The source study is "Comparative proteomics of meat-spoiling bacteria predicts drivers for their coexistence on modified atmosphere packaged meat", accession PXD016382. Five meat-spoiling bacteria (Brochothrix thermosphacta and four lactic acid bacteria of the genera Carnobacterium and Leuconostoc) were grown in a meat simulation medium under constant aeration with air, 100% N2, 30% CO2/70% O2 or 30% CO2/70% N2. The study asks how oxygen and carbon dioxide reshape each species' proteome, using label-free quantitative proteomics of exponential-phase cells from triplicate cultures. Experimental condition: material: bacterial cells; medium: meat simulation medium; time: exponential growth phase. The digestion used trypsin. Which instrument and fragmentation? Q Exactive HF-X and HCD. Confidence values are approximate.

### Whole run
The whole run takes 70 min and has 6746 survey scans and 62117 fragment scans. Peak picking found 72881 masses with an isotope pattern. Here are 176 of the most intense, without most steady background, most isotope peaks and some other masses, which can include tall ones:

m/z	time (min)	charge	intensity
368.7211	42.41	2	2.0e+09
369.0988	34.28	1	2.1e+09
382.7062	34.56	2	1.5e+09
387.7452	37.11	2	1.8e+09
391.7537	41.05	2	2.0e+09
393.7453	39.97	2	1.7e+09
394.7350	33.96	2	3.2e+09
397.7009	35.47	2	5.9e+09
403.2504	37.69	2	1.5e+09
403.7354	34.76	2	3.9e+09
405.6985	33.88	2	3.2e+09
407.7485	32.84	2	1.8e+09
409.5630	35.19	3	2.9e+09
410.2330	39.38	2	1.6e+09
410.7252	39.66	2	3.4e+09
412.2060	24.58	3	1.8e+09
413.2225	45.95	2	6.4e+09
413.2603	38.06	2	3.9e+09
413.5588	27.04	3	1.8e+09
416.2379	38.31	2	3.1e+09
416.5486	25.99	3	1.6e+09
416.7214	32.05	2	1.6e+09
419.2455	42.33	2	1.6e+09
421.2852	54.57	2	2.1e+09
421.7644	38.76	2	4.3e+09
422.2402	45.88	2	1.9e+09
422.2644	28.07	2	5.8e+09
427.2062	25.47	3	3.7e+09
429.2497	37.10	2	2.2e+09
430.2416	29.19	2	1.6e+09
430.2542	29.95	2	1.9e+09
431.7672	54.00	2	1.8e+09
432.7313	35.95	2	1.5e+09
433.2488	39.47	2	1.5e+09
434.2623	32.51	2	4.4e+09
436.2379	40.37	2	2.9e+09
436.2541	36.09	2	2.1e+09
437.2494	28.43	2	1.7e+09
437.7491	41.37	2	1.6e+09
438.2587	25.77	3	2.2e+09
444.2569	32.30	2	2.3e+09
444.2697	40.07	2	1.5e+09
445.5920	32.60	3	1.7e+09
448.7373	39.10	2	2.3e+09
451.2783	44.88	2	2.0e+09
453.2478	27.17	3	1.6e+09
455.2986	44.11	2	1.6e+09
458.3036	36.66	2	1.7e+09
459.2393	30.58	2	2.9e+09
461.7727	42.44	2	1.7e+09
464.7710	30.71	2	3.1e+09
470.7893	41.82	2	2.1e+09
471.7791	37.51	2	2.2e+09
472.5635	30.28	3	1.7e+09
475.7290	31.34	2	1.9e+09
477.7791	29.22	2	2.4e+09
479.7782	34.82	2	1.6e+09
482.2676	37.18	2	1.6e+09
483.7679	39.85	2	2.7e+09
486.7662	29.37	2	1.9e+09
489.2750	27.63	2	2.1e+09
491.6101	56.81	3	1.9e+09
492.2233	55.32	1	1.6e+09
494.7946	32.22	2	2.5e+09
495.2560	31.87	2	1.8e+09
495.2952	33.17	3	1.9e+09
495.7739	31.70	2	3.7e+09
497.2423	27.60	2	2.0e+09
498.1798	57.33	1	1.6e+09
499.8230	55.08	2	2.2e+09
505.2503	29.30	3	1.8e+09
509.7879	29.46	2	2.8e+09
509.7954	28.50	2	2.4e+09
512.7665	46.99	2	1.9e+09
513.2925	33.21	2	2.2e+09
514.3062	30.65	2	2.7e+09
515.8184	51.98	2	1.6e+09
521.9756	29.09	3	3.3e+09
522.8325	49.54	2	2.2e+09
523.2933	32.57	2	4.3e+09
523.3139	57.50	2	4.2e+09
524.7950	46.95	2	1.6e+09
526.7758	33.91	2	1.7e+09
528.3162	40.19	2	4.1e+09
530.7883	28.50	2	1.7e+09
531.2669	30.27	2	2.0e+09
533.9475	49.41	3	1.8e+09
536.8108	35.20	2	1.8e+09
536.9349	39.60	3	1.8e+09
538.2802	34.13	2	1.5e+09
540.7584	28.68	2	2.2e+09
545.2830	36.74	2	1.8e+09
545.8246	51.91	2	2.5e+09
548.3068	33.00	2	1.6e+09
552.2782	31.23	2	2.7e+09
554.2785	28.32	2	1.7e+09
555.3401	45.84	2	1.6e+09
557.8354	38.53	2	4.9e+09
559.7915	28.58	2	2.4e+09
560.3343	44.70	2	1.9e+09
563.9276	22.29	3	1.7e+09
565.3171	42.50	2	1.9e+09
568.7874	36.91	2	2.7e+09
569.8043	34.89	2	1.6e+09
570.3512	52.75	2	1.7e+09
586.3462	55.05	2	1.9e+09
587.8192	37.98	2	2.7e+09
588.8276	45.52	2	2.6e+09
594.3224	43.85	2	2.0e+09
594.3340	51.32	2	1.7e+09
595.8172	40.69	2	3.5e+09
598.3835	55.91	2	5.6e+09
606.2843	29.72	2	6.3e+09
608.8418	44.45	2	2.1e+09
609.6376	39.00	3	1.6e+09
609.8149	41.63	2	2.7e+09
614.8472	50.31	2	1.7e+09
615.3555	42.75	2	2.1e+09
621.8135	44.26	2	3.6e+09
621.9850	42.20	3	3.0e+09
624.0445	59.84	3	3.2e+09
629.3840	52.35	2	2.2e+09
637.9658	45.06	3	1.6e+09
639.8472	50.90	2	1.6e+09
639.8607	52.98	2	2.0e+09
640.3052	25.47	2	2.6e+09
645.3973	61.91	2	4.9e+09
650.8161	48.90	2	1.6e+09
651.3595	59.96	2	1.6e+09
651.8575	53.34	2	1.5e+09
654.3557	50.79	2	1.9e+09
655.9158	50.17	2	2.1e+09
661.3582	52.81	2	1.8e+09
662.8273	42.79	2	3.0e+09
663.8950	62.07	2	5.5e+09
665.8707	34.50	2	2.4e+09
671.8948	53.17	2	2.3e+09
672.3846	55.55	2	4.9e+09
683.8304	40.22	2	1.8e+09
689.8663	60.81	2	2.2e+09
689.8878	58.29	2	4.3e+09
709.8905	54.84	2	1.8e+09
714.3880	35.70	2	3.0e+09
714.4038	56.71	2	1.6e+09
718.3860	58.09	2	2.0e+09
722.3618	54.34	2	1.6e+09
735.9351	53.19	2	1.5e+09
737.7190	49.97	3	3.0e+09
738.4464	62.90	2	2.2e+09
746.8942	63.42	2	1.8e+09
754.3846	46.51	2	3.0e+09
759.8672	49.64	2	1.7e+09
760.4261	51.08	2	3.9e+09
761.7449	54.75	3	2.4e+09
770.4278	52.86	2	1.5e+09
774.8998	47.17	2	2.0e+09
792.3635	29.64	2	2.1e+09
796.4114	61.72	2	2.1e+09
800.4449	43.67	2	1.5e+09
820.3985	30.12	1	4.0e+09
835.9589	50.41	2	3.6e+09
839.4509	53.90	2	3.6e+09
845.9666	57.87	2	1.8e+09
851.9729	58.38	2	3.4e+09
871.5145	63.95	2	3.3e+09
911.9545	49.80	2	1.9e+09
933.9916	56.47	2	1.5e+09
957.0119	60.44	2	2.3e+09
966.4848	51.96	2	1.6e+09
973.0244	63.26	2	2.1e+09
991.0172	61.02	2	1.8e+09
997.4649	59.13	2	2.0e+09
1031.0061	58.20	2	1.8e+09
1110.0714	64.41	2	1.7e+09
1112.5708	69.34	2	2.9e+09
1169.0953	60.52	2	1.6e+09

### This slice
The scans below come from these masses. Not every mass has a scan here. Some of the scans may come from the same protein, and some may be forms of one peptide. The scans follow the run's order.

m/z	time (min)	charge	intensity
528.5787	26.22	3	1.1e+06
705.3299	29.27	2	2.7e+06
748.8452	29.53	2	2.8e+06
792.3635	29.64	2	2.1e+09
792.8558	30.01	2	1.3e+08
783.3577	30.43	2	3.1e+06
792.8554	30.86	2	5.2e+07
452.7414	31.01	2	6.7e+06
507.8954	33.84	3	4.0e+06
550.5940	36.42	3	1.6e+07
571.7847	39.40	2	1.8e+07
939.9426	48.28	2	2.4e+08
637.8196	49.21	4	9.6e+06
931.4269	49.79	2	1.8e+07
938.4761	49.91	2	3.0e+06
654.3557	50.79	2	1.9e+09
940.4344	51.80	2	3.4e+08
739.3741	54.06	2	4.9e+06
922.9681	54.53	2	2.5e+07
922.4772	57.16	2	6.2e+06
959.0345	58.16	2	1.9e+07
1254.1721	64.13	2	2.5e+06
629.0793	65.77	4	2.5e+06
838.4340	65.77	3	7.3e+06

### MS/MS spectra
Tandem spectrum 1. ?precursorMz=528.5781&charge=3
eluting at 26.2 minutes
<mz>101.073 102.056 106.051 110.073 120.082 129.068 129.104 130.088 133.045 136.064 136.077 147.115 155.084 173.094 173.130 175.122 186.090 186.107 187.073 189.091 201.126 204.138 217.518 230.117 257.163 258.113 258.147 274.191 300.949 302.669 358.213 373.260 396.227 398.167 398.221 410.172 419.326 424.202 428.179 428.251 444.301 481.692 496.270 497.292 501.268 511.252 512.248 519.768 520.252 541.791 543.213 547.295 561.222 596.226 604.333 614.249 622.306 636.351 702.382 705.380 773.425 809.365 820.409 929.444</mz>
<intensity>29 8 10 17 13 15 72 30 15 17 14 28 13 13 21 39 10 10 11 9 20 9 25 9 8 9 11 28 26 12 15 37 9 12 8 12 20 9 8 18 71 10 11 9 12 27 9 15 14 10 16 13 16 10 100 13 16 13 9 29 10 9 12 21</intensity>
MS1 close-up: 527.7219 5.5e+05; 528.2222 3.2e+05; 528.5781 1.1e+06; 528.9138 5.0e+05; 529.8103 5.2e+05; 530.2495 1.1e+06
What each peak is:
175.122 → y1
274.191 → y2
373.260 → y3
444.301 → y4
604.333 → y5
302.669 → y5^2+
705.380 → y6
820.409 → y7
257.163 → y2-NH3
258.113 → b3-H2O
561.222 → b6-H2O
133.045 → imm(C(cam))
Best candidate: SSTSTDANDTC[Carbamidomethyl]AVVR, 99%

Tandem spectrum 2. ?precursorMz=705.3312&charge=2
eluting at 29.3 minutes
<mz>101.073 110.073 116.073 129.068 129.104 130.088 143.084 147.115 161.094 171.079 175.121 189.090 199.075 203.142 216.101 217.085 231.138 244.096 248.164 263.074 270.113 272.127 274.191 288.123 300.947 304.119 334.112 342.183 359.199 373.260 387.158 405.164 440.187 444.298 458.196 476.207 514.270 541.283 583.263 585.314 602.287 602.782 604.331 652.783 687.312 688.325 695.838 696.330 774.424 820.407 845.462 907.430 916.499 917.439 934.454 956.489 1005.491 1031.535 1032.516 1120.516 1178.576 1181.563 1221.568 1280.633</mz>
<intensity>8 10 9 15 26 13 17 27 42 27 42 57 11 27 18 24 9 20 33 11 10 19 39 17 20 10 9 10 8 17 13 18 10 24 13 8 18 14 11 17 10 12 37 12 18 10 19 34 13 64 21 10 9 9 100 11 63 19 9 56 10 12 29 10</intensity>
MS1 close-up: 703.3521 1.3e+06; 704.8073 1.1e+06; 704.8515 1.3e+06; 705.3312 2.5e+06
Relative to scan 1, this peptide measures about 174.06 Da lighter. Shared peaks include that scan's y1, y2, y3, y4, y5 and y7.
What each peak is:
175.121 → y1
274.191 → y2
373.260 → y3
444.298 → y4
604.331 → y5
820.407 → y7
934.454 → y8
1005.491 → y9
1120.516 → y10
1221.568 → y11
189.090 → b2
405.164 → b4
476.207 → b5
602.287 → y11-H2O^2+
171.079 → b2-H2O
272.127 → b3-H2O
387.158 → b4-H2O
458.196 → b5-H2O
161.094 → a2
696.330 → parent-H2O^2+
199.075 → int. TD-H2O
217.085 → int. TD
270.113 → int. TDA-H2O
288.123 → int. TDA
304.119 → int. STD
Best candidate: TSTDANDTC[Carbamidomethyl]AVVR, 99%

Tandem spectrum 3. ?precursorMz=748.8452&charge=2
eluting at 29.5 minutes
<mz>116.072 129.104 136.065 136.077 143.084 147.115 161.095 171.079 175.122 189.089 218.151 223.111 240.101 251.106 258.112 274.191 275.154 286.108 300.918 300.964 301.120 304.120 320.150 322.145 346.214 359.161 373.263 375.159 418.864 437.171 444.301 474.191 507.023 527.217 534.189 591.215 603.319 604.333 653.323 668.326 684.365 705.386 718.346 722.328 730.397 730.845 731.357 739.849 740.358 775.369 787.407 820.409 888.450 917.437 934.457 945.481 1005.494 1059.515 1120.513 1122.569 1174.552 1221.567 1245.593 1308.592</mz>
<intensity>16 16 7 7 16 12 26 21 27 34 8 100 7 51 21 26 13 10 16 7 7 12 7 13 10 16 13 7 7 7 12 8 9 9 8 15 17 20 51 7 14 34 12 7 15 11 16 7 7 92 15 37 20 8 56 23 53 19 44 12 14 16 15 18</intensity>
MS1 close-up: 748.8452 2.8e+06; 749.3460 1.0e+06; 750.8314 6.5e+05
Against scan 2, the neutral mass is about 87.03 Da heavier. Shared peaks include scan 2's y3, y4, y5, y7, y8, y9, y10 and y11.
What each peak is:
175.122 → y1
274.191 → y2
373.263 → y3
444.301 → y4
604.333 → y5
705.386 → y6
820.409 → y7
934.457 → y8
1005.494 → y9
1120.513 → y10
1221.567 → y11
1308.592 → y12
189.089 → b2
917.437 → y8-NH3
171.079 → b2-H2O
258.112 → b3-H2O
359.161 → b4-H2O
474.191 → b5-H2O
161.095 → a2
739.849 → parent-H2O^2+
286.108 → int. STD-H2O
301.120 → int. DAN
304.120 → int. STD
375.159 → int. STDA
Best candidate: STSTDANDTC[Carbamidomethyl]AVVR, 99%

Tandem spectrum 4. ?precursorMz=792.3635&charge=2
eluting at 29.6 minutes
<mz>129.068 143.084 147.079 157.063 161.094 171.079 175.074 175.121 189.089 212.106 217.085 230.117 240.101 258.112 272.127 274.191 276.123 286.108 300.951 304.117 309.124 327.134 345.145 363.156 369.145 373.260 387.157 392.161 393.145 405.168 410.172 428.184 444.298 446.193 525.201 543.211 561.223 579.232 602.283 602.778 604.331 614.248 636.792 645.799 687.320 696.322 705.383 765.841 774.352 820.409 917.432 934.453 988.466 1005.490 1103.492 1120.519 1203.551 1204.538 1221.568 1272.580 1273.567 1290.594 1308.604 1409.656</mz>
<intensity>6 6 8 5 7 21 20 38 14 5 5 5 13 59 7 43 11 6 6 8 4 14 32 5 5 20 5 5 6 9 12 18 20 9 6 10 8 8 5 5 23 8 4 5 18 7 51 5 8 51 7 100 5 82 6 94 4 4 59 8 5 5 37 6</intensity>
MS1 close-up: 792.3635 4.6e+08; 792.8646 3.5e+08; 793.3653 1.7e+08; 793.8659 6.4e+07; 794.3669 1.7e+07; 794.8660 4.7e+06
Same neutral mass as scan 1, in a different charge state, but 3 min later. Recurring here: scan 1's y1, y2, y3, y4, y5, y6 and y7.
What each peak is:
175.121 → y1
274.191 → y2
373.260 → y3
444.298 → y4
604.331 → y5
705.383 → y6
820.409 → y7
934.453 → y8
1005.490 → y9
1120.519 → y10
1221.568 → y11
1308.604 → y12
1409.656 → y13
175.074 → b2
276.123 → b3
363.156 → b4
579.232 → b6
917.432 → y8-NH3
988.466 → y9-NH3
1103.492 → y10-NH3
1203.551 → y11-H2O
1204.538 → y11-NH3
602.283 → y11-H2O^2+
602.778 → y11-NH3^2+
1290.594 → y12-H2O
645.799 → y12-H2O^2+
696.322 → y13-H2O^2+
157.063 → b2-H2O
258.112 → b3-H2O
345.145 → b4-H2O
446.193 → b5-H2O
561.223 → b6-H2O
147.079 → a2
161.094 → int. ST-CO
171.079 → int. ST-H2O
189.089 → int. ST
217.085 → int. TD
286.108 → int. STD-H2O
304.117 → int. STD
405.168 → int. TSTD
Best candidate: SSTSTDANDTC[Carbamidomethyl]AVVR, 99%

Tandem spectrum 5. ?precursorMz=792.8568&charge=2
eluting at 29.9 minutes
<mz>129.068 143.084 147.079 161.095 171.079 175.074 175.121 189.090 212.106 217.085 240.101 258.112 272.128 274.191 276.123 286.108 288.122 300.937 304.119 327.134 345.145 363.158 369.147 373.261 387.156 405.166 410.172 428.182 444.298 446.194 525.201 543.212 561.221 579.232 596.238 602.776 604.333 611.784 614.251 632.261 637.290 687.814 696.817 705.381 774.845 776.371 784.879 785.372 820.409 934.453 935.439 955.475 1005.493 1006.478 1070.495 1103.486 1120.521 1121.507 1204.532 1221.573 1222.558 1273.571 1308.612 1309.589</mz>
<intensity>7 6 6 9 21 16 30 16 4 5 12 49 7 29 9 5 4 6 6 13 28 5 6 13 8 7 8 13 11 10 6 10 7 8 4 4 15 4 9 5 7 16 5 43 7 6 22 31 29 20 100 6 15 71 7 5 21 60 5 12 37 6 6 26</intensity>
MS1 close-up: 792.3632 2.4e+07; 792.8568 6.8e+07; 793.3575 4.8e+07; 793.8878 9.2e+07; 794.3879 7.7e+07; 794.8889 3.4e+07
Against scan 1, this peptide measures about 0.99 Da heavier. Recurring here: that scan's y1, y2, y3, y4, y5, y6 and y7.
What each peak is:
175.121 → y1
274.191 → y2
373.261 → y3
444.298 → y4
604.333 → y5
705.381 → y6
820.409 → y7
935.439 → y8
1006.478 → y9
1121.507 → y10
1222.558 → y11
611.784 → y11^2+
1309.589 → y12
175.074 → b2
276.123 → b3
363.158 → b4
579.232 → b6
1103.486 → y10-H2O
1204.532 → y11-H2O
602.776 → y11-H2O^2+
696.817 → y13-H2O^2+
258.112 → b3-H2O
345.145 → b4-H2O
446.194 → b5-H2O
561.221 → b6-H2O
632.261 → b7-H2O
147.079 → a2
161.095 → int. ST-CO
171.079 → int. ST-H2O
189.090 → int. ST
217.085 → int. TD
286.108 → int. STD-H2O
288.122 → int. TDA
304.119 → int. STD
405.166 → int. TSTD
Best candidate: SSTSTDAN[Deamidated]DTC[Carbamidomethyl]AVVR, 98%

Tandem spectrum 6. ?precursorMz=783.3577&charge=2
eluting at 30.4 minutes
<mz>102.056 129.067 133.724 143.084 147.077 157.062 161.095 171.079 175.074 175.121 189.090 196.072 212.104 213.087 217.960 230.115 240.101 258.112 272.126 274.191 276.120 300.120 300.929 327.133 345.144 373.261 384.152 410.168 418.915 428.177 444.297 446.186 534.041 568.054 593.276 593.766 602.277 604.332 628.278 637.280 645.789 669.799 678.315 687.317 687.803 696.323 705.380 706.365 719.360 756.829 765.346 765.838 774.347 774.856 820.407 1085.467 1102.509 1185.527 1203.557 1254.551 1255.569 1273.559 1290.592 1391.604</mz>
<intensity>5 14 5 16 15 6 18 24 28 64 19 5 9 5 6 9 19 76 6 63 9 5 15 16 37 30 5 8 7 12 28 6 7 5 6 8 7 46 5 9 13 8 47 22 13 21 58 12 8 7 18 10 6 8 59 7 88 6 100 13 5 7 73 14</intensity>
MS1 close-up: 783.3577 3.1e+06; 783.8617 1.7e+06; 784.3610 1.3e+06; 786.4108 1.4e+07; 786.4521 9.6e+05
Relative to scan 4, the neutral mass is about 18.01 Da lighter. The peaks in common include that scan's b3, y1, y2, y3, y4, y5, y6 and y7. Shifted by that mass: that scan's y10 to 1102.509, y11 to 1203.557, y12 to 1290.592.
What each peak is:
175.121 → y1
274.191 → y2
373.261 → y3
444.297 → y4
604.332 → y5
705.380 → y6
820.407 → y7
1102.509 → y10
1203.557 → y11
602.277 → y11^2+
1290.592 → y12
696.323 → y13^2+
175.074 → b2
276.120 → b3
1391.604 → b14
593.276 → y11-H2O^2+
593.766 → y11-NH3^2+
1273.559 → y12-NH3
637.280 → y12-NH3^2+
687.317 → y13-H2O^2+
687.803 → y13-NH3^2+
157.062 → b2-H2O
258.112 → b3-H2O
345.144 → b4-H2O
147.077 → a2
774.347 → parent-H2O^2+
161.095 → int. ST-CO
171.079 → int. ST-H2O
189.090 → int. ST
774.856 → parent-H2O^2+ iso1
Best candidate: SSTSTD[Dehydrated]ANDTC[Carbamidomethyl]AVVR, 85%

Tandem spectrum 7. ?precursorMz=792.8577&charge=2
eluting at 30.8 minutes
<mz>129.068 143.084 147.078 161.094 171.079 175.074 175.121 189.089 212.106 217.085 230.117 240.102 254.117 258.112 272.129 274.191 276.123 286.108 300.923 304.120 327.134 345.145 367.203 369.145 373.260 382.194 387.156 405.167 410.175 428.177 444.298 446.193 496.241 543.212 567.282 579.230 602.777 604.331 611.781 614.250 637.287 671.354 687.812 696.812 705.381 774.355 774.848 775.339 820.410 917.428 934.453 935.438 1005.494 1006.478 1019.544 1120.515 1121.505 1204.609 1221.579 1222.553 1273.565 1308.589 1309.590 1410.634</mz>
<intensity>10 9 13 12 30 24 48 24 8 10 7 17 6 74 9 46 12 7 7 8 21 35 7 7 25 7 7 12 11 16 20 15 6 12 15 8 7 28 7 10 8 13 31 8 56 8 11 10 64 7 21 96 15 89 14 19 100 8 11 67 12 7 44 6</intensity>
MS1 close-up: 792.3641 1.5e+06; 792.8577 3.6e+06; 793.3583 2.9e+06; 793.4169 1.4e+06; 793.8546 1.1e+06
The same precursor as scan 5. The peaks in common include scan 5's y6, y7, y8, y9, y10, y11, y11^2+ and y12.
What each peak is:
175.121 → y1
274.191 → y2
373.260 → y3
444.298 → y4
604.331 → y5
705.381 → y6
820.410 → y7
935.438 → y8
1006.478 → y9
1121.505 → y10
1222.553 → y11
611.781 → y11^2+
1309.590 → y12
1410.634 → y13
175.074 → b2
276.123 → b3
579.230 → b6
917.428 → y8-H2O
602.777 → y11-H2O^2+
696.812 → y13-H2O^2+
258.112 → b3-H2O
345.145 → b4-H2O
446.193 → b5-H2O
147.078 → a2
161.094 → int. ST-CO
171.079 → int. ST-H2O
189.089 → int. ST
217.085 → int. TD
286.108 → int. STD-H2O
304.120 → int. STD
405.167 → int. TSTD
Best candidate: SSTSTDAN[Deamidated]DTC[Carbamidomethyl]AVVR, 95%

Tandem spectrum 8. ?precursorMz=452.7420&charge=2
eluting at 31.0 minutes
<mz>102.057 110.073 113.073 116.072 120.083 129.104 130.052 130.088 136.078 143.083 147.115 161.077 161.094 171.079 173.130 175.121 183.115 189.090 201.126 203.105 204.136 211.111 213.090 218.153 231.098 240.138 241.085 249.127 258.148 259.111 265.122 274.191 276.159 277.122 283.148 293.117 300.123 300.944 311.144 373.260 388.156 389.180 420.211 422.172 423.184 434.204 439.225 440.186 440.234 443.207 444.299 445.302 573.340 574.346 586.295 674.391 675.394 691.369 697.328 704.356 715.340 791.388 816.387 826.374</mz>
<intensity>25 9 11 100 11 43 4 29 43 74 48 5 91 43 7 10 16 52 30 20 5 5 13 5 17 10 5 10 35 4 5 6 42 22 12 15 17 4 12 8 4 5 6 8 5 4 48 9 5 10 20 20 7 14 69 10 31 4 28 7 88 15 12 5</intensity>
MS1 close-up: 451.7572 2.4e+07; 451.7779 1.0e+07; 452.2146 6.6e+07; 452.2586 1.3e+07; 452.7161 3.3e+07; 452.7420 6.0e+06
What each peak is:
147.115 → y1
218.153 → y2
704.356 → y6
791.388 → y7
201.126 → b2
129.104 → y1-H2O
130.088 → y1-NH3
183.115 → b2-H2O
173.130 → a2
102.057 → imm(E)
Best candidate: LSDEIEAK, 80%

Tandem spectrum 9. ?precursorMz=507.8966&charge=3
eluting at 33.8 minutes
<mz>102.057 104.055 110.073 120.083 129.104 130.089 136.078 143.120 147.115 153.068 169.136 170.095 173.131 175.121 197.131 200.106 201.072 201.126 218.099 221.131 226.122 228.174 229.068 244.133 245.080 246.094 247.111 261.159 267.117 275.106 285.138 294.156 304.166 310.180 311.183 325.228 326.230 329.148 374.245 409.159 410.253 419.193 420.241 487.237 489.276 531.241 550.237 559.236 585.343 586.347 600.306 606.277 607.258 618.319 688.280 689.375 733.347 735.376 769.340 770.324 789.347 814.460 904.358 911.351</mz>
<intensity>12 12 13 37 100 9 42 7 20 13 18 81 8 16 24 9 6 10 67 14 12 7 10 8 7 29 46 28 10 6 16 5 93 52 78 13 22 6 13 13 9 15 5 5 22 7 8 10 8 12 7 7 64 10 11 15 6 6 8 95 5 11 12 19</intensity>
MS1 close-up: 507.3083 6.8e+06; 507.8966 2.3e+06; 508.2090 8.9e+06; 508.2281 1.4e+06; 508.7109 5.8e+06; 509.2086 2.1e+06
What each peak is:
147.115 → y1
261.159 → y2
374.245 → y3
489.276 → y4
618.319 → y5
733.347 → y6
275.106 → b2
559.236 → b4
688.280 → b5
904.358 → b7
129.104 → y1-H2O
130.089 → y1-NH3
244.133 → y2-NH3
600.306 → y5-H2O
247.111 → a2
531.241 → a4
102.057 → imm(E)
110.073 → imm(H)
120.083 → imm(F)
136.078 → imm(Y)
Best candidate: [Glu->pyro-Glu]-EYFHETDEDINK, 70%

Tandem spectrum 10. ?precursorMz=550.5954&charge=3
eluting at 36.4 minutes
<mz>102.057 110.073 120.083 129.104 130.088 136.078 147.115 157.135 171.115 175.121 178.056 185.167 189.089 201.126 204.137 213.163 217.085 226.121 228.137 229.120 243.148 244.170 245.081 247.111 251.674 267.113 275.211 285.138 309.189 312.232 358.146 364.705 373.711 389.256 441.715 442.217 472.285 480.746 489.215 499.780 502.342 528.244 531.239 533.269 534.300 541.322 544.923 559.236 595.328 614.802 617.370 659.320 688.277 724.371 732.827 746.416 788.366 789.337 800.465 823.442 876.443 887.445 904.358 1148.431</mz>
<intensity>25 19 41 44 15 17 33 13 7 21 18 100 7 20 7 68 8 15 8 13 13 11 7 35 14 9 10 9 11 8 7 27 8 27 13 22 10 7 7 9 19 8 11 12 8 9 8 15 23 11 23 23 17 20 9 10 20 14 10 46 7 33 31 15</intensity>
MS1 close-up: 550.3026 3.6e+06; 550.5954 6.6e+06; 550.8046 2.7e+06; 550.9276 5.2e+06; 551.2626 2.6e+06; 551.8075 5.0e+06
What each peak is:
147.115 → y1
275.211 → y2
389.256 → y3
502.342 → y4
251.674 → y4^2+
617.370 → y5
309.189 → y5^2+
746.416 → y6
373.711 → y6^2+
614.802 → y10^2+
559.236 → b4
688.277 → b5
789.337 → b6
904.358 → b7
1148.431 → b9
129.104 → y1-H2O
130.088 → y1-NH3
364.705 → y6-H2O^2+
247.111 → a2
531.239 → a4
544.923 → parent-NH3^3+
102.057 → imm(E)
110.073 → imm(H)
120.083 → imm(F)
136.078 → imm(Y)
Best candidate: [Glu->pyro-Glu]-EYFHETDEDINKK, 75%

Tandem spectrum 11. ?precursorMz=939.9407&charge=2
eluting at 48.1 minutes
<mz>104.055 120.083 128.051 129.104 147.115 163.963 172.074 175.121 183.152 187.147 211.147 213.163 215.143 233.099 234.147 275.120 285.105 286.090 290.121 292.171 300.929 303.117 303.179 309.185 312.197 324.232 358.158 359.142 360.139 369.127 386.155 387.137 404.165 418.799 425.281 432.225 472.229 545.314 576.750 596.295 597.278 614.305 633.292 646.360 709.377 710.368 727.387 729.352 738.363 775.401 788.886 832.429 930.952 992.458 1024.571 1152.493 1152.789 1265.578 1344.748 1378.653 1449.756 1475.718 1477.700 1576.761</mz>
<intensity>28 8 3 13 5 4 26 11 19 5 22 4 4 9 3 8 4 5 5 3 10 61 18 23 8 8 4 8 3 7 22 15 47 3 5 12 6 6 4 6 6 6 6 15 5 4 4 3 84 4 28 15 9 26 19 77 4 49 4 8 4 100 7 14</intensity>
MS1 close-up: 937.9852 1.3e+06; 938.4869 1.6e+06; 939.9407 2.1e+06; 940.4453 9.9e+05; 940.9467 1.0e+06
What each peak is:
175.121 → y1
303.179 → y2
432.225 → y3
545.314 → y4
646.360 → y5
775.401 → y6
832.429 → y7
992.458 → y8
1152.493 → y9
576.750 → y9^2+
1265.578 → y10
633.292 → y10^2+
1378.653 → y11
1475.718 → y12
738.363 → y12^2+
1576.761 → y13
788.886 → y13^2+
172.074 → b2
303.117 → b3
404.165 → b4
614.305 → b6
727.387 → b7
729.352 → y12-H2O^2+
285.105 → b3-H2O
286.090 → b3-NH3
386.155 → b4-H2O
387.137 → b4-NH3
596.295 → b6-H2O
597.278 → b6-NH3
709.377 → b7-H2O
710.368 → b7-NH3
275.120 → a3
183.152 → int. PI-CO
187.147 → int. TL-CO
211.147 → int. PI
215.143 → int. TL
233.099 → int. MT
290.121 → int. GMT
312.197 → int. TPI
324.232 → int. PII
425.281 → int. TPII
104.055 → imm(M)
Best candidate: NGMTPIIC[Carbamidomethyl]C[Carbamidomethyl]GETLEQR, 99%

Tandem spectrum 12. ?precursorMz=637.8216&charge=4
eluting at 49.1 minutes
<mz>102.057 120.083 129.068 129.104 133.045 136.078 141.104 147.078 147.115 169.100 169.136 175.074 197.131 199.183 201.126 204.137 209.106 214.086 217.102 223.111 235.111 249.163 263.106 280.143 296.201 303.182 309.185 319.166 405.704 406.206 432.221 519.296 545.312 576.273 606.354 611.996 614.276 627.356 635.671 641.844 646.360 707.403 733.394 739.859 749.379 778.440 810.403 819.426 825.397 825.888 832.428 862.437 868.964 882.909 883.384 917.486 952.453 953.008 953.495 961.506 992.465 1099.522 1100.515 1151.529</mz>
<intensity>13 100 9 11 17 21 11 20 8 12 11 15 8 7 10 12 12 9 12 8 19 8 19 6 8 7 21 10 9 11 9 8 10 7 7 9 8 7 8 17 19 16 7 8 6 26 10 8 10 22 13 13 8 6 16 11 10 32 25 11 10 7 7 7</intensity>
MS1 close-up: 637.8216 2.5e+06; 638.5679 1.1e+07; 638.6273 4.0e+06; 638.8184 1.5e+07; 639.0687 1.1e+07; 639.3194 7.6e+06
What each peak is:
303.182 → y2
545.312 → y4
646.360 → y5
832.428 → y7
992.465 → y8
209.106 → b2
280.143 → b3
641.844 → b12^2+
102.057 → imm(E)
120.083 → imm(F)
133.045 → imm(C(cam))
Best candidate: AHAIFKN[Deamidated]GMTPIIC[Carbamidomethyl]C[Carbamidomethyl]GETLEQR via the M+1 peak, 85%

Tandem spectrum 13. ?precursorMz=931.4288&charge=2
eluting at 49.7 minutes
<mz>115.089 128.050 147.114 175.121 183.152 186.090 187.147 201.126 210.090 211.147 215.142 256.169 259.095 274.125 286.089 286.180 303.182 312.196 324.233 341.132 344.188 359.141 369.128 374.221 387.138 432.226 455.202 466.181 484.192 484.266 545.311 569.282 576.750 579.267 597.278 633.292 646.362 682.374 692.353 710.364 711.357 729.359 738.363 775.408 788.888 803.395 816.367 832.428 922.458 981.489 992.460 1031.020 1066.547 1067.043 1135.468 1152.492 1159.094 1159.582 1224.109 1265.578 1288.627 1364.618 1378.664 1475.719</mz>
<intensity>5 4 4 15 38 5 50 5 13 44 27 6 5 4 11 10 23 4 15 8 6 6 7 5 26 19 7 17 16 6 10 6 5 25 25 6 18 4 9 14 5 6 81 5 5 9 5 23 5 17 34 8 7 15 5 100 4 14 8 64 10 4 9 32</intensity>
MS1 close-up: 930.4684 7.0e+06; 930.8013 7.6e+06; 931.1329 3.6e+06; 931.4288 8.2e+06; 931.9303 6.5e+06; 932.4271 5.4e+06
Against scan 11, the neutral mass is about 17.02 Da lighter. Recurring here: that scan's y9, y9^2+, y10, y10^2+, y11, y12, y12^2+ and y13^2+. Moved by the same mass: that scan's b3 to 286.089, b4 to 387.138, b6 to 597.278, b7 to 710.364.
What each peak is:
175.121 → y1
303.182 → y2
432.226 → y3
545.311 → y4
646.362 → y5
775.408 → y6
832.428 → y7
992.460 → y8
1152.492 → y9
576.750 → y9^2+
1265.578 → y10
633.292 → y10^2+
1378.664 → y11
1475.719 → y12
738.363 → y12^2+
788.888 → y13^2+
286.089 → b3
387.138 → b4
484.192 → b5
597.278 → b6
710.364 → b7
1135.468 → y9-NH3
729.359 → y12-H2O^2+
369.128 → b4-H2O
466.181 → b5-H2O
579.267 → b6-H2O
692.353 → b7-H2O
359.141 → a4
569.282 → a6
183.152 → int. PI-CO
187.147 → int. TL-CO
211.147 → int. PI
215.142 → int. TL
274.125 → int. IC[Carbamidomethyl]
312.196 → int. TPI
324.233 → int. PII
344.188 → int. ETL
484.266 → int. PIIC[Carbamidomethyl]
Best candidate: N[Ammonia-loss]GMTPIIC[Carbamidomethyl]C[Carbamidomethyl]GETLEQR, 70%

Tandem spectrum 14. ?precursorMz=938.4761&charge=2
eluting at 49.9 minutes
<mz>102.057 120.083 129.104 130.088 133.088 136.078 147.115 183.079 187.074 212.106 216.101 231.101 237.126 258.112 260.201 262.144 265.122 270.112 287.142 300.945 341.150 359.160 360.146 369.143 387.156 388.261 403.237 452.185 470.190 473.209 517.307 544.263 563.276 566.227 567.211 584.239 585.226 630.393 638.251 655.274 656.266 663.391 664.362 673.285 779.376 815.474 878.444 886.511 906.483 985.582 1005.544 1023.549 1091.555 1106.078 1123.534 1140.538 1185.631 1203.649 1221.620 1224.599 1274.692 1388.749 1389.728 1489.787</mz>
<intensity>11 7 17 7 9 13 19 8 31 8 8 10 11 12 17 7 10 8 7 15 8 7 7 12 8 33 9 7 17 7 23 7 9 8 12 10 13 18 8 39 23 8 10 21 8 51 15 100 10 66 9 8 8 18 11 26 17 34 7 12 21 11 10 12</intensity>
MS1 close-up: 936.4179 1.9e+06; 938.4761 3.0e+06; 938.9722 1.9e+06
What each peak is:
147.115 → y1
260.201 → y2
388.261 → y4
517.307 → y5
630.393 → y6
815.474 → y8
886.511 → y9
985.582 → y10
1203.649 → y11
1274.692 → y12
1388.749 → y13
1489.787 → y14
258.112 → b3
387.156 → b4
673.285 → b7
129.104 → y1-H2O
130.088 → y1-NH3
183.079 → b2-H2O
369.143 → b4-H2O
470.190 → b5-H2O
584.239 → b6-H2O
585.226 → b6-NH3
655.274 → b7-H2O
656.266 → b7-NH3
102.057 → a1
359.160 → a4
187.074 → int. GE
216.101 → int. TN
231.101 → int. ET
287.142 → int. TNA
Best candidate: EAGETNAW[Dioxidation]VAGQIEGALK, 90%

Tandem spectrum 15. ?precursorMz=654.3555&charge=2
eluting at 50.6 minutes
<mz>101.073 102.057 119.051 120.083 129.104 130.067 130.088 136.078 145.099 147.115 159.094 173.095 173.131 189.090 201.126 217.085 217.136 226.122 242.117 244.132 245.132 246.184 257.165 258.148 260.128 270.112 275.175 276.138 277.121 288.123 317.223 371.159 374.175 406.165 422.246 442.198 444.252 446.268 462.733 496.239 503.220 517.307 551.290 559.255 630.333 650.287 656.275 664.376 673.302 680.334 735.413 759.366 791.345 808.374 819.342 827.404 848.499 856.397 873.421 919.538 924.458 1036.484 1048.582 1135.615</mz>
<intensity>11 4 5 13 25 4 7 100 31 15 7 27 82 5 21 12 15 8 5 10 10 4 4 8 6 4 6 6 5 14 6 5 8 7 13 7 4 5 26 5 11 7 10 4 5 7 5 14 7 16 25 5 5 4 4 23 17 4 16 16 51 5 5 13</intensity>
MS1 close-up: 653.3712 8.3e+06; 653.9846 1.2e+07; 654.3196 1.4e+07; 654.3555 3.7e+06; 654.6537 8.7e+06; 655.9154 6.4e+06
What each peak is:
147.115 → y1
246.184 → y2
317.223 → y3
446.268 → y4
517.307 → y5
664.376 → y6
735.413 → y7
848.499 → y8
919.538 → y9
1048.582 → y10
1135.615 → y11
173.095 → b2
260.128 → b3
129.104 → y1-H2O
130.088 → y1-NH3
242.117 → b3-H2O
371.159 → b4-H2O
442.198 → b5-H2O
145.099 → a2
270.112 → int. ASE-H2O
288.123 → int. ASE
102.057 → imm(E)
120.083 → imm(F)
Best candidate: TASEALAFAEAVK, 99%

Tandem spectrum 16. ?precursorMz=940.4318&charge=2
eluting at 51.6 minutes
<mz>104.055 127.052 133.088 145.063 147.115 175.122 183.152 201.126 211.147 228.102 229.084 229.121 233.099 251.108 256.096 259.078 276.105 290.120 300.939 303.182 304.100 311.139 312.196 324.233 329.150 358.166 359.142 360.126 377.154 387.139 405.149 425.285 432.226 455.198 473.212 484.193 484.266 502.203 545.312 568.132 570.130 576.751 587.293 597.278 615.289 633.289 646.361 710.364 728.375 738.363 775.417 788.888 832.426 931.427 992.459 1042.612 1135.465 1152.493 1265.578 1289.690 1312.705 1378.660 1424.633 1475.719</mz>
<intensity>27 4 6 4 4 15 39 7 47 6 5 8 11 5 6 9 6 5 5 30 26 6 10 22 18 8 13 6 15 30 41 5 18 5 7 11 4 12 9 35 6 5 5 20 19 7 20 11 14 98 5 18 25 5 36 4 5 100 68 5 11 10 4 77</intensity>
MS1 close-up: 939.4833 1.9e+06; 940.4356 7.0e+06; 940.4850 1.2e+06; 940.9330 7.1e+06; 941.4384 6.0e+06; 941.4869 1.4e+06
Against scan 11, the neutral mass is about 0.98 Da heavier. Recurring here: scan 11's y9, y9^2+, y10, y10^2+, y11, y12, y12^2+ and y13^2+. Shifted by that mass: scan 11's b3 to 304.100, b4 to 405.149, b6 to 615.289, b7 to 728.375.
What each peak is:
175.122 → y1
303.182 → y2
432.226 → y3
545.312 → y4
646.361 → y5
832.426 → y7
992.459 → y8
1152.493 → y9
576.751 → y9^2+
1265.578 → y10
633.289 → y10^2+
1378.660 → y11
1475.719 → y12
738.363 → y12^2+
788.888 → y13^2+
304.100 → b3
405.149 → b4
502.203 → b5
615.289 → b6
728.375 → b7
1135.465 → y9-NH3
387.139 → b4-H2O
484.193 → b5-H2O
597.278 → b6-H2O
710.364 → b7-H2O
145.063 → a2
276.105 → a3
377.154 → a4
587.293 → a6
931.427 → parent-H2O^2+
183.152 → int. PI-CO
211.147 → int. PI
233.099 → int. MT
290.120 → int. GMT
312.196 → int. TPI
324.233 → int. PII
425.285 → int. TPII
484.266 → int. PIIC[Carbamidomethyl]
104.055 → imm(M)
Best candidate: N[Deamidated]GMTPIIC[Carbamidomethyl]C[Carbamidomethyl]GETLEQR, 99%

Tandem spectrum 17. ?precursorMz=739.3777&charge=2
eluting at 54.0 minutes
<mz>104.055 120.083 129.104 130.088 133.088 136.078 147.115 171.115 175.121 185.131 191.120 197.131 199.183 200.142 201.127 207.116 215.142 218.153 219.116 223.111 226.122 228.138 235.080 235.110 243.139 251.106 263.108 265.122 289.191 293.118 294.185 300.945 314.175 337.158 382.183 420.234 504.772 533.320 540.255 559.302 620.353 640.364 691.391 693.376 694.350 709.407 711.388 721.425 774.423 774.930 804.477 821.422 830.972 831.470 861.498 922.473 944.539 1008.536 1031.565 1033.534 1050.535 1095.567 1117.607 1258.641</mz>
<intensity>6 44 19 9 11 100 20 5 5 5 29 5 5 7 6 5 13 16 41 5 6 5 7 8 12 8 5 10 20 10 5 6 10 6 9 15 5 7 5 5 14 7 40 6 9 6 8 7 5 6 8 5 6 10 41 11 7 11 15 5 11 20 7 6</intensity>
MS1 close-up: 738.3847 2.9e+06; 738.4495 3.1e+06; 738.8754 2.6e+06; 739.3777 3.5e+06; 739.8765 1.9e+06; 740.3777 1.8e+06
What each peak is: nothing assigned
Best candidate: unidentified

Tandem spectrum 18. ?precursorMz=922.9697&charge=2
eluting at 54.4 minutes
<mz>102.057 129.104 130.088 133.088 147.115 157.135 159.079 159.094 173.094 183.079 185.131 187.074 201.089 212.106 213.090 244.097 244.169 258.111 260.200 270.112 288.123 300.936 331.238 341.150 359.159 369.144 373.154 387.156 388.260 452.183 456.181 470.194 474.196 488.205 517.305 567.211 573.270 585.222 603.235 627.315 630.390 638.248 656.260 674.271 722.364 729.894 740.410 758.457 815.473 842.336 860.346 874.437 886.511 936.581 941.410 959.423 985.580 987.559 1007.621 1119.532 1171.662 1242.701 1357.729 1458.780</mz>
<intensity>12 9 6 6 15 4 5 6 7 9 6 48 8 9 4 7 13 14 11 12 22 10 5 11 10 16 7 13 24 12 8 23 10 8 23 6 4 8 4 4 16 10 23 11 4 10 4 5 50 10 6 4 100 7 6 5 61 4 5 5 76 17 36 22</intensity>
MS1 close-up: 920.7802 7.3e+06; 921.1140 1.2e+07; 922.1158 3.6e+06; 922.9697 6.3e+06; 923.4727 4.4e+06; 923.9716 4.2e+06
Against scan 14, this peptide measures about 31.01 Da lighter. The peaks in common include that scan's y1, y2, y4, y5, y6, y8, y9 and y10. Moved by the same mass: that scan's y13 to 1357.729, y14 to 1458.780.
What each peak is:
147.115 → y1
260.200 → y2
331.238 → y3
388.260 → y4
517.305 → y5
630.390 → y6
758.457 → y7
815.473 → y8
886.511 → y9
985.580 → y10
1171.662 → y11
1242.701 → y12
1357.729 → y13
1458.780 → y14
729.894 → y14^2+
201.089 → b2
258.111 → b3
387.156 → b4
488.205 → b5
603.235 → b6
674.271 → b7
860.346 → b8
959.423 → b9
129.104 → y1-H2O
130.088 → y1-NH3
183.079 → b2-H2O
369.144 → b4-H2O
470.194 → b5-H2O
585.222 → b6-H2O
656.260 → b7-H2O
842.336 → b8-H2O
941.410 → b9-H2O
102.057 → a1
173.094 → a2
359.159 → a4
157.135 → int. AL-CO
159.079 → int. GE-CO
185.131 → int. AL
187.074 → int. GE
270.112 → int. GET-H2O
288.123 → int. GET
373.154 → int. N[Deamidated]AW
159.094 → imm(W)
Best candidate: EAGETN[Deamidated]AWVAGQIEGALK, 99%

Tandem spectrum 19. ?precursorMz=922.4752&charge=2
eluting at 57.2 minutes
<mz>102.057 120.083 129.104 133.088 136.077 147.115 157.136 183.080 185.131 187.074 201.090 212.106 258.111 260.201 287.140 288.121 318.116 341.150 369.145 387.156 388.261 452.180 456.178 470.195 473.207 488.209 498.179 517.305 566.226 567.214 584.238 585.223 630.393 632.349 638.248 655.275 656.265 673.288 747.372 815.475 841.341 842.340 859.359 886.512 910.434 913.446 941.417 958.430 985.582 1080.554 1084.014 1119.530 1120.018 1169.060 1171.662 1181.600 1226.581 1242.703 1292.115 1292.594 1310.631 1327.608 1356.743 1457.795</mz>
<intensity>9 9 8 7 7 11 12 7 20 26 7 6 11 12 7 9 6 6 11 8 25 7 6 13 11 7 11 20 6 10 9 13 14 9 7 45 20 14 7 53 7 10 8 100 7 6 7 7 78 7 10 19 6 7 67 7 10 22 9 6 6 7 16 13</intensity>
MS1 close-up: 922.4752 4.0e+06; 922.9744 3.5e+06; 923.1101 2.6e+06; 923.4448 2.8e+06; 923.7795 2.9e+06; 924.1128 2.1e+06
Compared with scan 18, this peptide measures about 0.99 Da lighter. Shared peaks include that scan's y4, y5, y6, y8, y9, y10, y11 and y12. Moved by the same mass: that scan's b7 to 673.288, y13 to 1356.743, y14 to 1457.795.
What each peak is:
147.115 → y1
260.201 → y2
388.261 → y4
517.305 → y5
630.393 → y6
815.475 → y8
886.512 → y9
985.582 → y10
1171.662 → y11
1242.703 → y12
1356.743 → y13
1457.795 → y14
201.090 → b2
258.111 → b3
387.156 → b4
488.209 → b5
673.288 → b7
129.104 → y1-H2O
183.080 → b2-H2O
369.145 → b4-H2O
470.195 → b5-H2O
584.238 → b6-H2O
585.223 → b6-NH3
655.275 → b7-H2O
656.265 → b7-NH3
842.340 → b8-NH3
941.417 → b9-NH3
102.057 → a1
187.074 → int. GE
287.140 → int. TNA
288.121 → int. GET
Best candidate: EAGETNAWVAGQIEGALK, 99%
Likely co-fragmented peptide: IAMDVASSEFYDKETGLYDLASEGR (3+, m/z 923.11): b2 185.131, y6 632.349, y7 747.372, y8 910.434, y10 1080.554, y11 1181.600, y12 1310.631

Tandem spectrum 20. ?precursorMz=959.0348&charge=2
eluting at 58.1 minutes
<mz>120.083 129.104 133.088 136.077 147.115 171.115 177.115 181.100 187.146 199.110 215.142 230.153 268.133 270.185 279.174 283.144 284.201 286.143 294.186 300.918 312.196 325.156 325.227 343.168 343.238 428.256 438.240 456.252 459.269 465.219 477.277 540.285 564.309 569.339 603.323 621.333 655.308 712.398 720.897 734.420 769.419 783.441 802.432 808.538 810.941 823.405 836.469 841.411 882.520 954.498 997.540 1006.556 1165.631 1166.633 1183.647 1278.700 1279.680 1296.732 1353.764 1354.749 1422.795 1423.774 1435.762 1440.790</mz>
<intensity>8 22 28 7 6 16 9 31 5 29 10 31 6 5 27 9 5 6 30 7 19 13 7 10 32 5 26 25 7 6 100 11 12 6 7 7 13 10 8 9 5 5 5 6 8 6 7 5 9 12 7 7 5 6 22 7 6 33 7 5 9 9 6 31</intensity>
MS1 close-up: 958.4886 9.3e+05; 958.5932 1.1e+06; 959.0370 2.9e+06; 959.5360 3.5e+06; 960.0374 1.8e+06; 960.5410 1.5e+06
What each peak is:
279.174 → y2
477.277 → y4
564.309 → y5
621.333 → y6
734.420 → y7
230.153 → b2
343.238 → b3
783.441 → b8
882.520 → b9
997.540 → b10
1183.647 → b12
1296.732 → b13
1353.764 → b14
1440.790 → b15
720.897 → b15^2+
769.419 → b16^2+
459.269 → y4-H2O
603.323 → y6-H2O
325.227 → b3-H2O
1165.631 → b12-H2O
1423.774 → b15-NH3
810.941 → b17-H2O^2+
171.115 → int. AV
181.100 → int. PT-H2O
187.146 → int. TL-CO
199.110 → int. PT
215.142 → int. TL
270.185 → int. VIG
283.144 → int. PAN
286.143 → int. AVD
294.186 → int. PTL-H2O
312.196 → int. PTL
343.168 → int. GSPT
540.285 → int. PANSAV
120.083 → imm(F)
1166.633 → b12-H2O iso1
Best candidate: TKIPANSAVDSVIGSPTLF, 98%

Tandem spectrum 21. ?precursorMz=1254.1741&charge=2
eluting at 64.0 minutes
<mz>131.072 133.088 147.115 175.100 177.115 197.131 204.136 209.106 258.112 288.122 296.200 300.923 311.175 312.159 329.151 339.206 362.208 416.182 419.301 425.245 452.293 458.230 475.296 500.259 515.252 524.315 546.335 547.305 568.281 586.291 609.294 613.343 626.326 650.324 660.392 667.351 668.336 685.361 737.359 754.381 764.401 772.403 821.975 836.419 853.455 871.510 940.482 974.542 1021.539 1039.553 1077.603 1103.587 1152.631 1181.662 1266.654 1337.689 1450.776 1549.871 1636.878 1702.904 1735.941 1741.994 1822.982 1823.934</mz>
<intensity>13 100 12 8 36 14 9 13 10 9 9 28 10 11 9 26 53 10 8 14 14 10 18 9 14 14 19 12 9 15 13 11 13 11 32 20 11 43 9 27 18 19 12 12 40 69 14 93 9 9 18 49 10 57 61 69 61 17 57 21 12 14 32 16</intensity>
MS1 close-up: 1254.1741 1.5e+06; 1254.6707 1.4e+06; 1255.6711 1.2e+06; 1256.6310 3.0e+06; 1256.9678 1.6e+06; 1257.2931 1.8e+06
What each peak is:
147.115 → y1
204.136 → y2
362.208 → y4
475.296 → y5
546.335 → y6
764.401 → y7
974.542 → y9
1103.587 → y10
1266.654 → y11
1337.689 → y12
1450.776 → y13
1636.878 → y15
1735.941 → y16
1822.982 → y17
458.230 → b5
586.291 → b6
685.361 → b7
311.175 → b4-H2O
568.281 → b6-H2O
667.351 → b7-H2O
668.336 → b7-NH3
754.381 → b8-H2O
853.455 → b9-H2O
940.482 → b10-H2O
1039.553 → b11-H2O
1152.631 → b12-H2O
258.112 → int. EQ
288.122 → int. SAE
329.151 → int. AEQ
416.182 → int. SAEQ
500.259 → int. PIW[Dioxidation]A
613.343 → int. PIW[Dioxidation]AI
Best candidate: GLSAEQVSVSVLAYEPIW[Dioxidation]AIGTGK, 90%

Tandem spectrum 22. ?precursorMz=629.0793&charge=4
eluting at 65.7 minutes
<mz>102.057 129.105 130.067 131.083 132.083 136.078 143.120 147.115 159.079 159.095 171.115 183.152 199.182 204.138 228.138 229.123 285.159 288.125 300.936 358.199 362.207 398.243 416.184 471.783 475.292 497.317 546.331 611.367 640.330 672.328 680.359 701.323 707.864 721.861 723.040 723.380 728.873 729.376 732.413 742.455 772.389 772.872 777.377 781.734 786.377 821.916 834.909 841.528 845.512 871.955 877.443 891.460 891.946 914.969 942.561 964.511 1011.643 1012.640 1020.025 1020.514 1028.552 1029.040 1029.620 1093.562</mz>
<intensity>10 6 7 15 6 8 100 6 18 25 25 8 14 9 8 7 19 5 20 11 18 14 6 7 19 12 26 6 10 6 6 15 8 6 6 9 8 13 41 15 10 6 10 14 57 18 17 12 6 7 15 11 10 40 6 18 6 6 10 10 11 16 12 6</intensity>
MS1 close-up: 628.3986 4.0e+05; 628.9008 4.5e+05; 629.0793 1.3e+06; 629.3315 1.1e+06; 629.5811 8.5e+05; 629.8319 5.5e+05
Compared with scan 21, the neutral mass is about 5.95 Da heavier. The peaks in common include that scan's y1, y2, y4, y5 and y6.
What each peak is:
147.115 → y1
204.138 → y2
362.207 → y4
475.292 → y5
546.331 → y6
732.413 → y7
845.512 → y8
942.561 → y9
471.783 → y9^2+
672.328 → y12^2+
728.873 → y13^2+
821.916 → y15^2+
914.969 → y17^2+
964.511 → y18^2+
1028.552 → y19^2+
171.115 → b2
772.389 → b8
129.105 → y1-H2O
358.199 → y7-NH3^2+
1020.025 → y19-NH3^2+
143.120 → a2
131.083 → int. SA-CO
159.079 → int. SA
228.138 → int. QV
288.125 → int. SAE
416.184 → int. SAEQ
102.057 → imm(E)
136.078 → imm(Y)
159.095 → imm(W)
729.376 → y13^2+ iso1
Best candidate: GLSAEQVSVSVLAYEPIWAIGTGK with a calcium ion in place of two protons (+37.947 Da) (unlocalised), 90%

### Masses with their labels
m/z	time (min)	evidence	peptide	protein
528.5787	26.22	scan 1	SSTSTDANDTC[Carbamidomethyl]AVVR	tpiA
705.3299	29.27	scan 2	TSTDANDTC[Carbamidomethyl]AVVR	tpiA
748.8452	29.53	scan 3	STSTDANDTC[Carbamidomethyl]AVVR	tpiA
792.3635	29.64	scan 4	SSTSTDANDTC[Carbamidomethyl]AVVR	tpiA
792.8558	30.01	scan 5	SSTSTDAN[Deamidated]DTC[Carbamidomethyl]AVVR	tpiA
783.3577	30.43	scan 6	SSTSTD[Dehydrated]ANDTC[Carbamidomethyl]AVVR	tpiA
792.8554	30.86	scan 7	SSTSTDAN[Deamidated]DTC[Carbamidomethyl]AVVR	tpiA
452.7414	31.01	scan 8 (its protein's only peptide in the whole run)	LSDEIEAK (uncertain)	ABC transporter permease (A0A7Z8G5B4), if the peptide is right (rests on one peptide)
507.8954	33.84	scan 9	[Glu->pyro-Glu]-EYFHETDEDINK (uncertain)	tpiA, if the peptide is right
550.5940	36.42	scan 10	[Glu->pyro-Glu]-EYFHETDEDINKK (uncertain)	tpiA, if the peptide is right
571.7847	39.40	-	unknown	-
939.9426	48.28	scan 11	NGMTPIIC[Carbamidomethyl]C[Carbamidomethyl]GETLEQR	tpiA
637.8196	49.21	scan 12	AHAIFKN[Deamidated]GMTPIIC[Carbamidomethyl]C[Carbamidomethyl]GETLEQR via the M+1 peak	tpiA
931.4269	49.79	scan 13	N[Ammonia-loss]GMTPIIC[Carbamidomethyl]C[Carbamidomethyl]GETLEQR (uncertain)	tpiA, if the peptide is right
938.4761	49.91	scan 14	EAGETNAW[Dioxidation]VAGQIEGALK	tpiA
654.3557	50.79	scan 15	TASEALAFAEAVK	tpiA
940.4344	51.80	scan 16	N[Deamidated]GMTPIIC[Carbamidomethyl]C[Carbamidomethyl]GETLEQR	tpiA
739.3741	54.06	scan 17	unknown	-
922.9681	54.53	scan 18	EAGETN[Deamidated]AWVAGQIEGALK	tpiA
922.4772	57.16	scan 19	EAGETNAWVAGQIEGALK	tpiA
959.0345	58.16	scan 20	TKIPANSAVDSVIGSPTLF	tpiA
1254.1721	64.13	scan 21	GLSAEQVSVSVLAYEPIW[Dioxidation]AIGTGK	tpiA
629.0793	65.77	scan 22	GLSAEQVSVSVLAYEPIWAIGTGK and a calcium ion in place of two protons (+37.947 Da), position not fixed by the fragments	tpiA
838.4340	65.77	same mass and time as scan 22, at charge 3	GLSAEQVSVSVLAYEPIWAIGTGK + a calcium ion in place of two protons (+37.947 Da) (site open)	tpiA

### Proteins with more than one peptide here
- Scans 1, 2, 3, 4, 5, 6, 7, 11, 12, 14, 15, 16, 18, 19, 20, 21 and 22: 9 peptides of Triosephosphate isomerase (tpiA, A0A2R7ZY68). These scans cover residues 15-46 and 113-191 of its 251 residues. Scans 9, 10 and 13 may belong here too.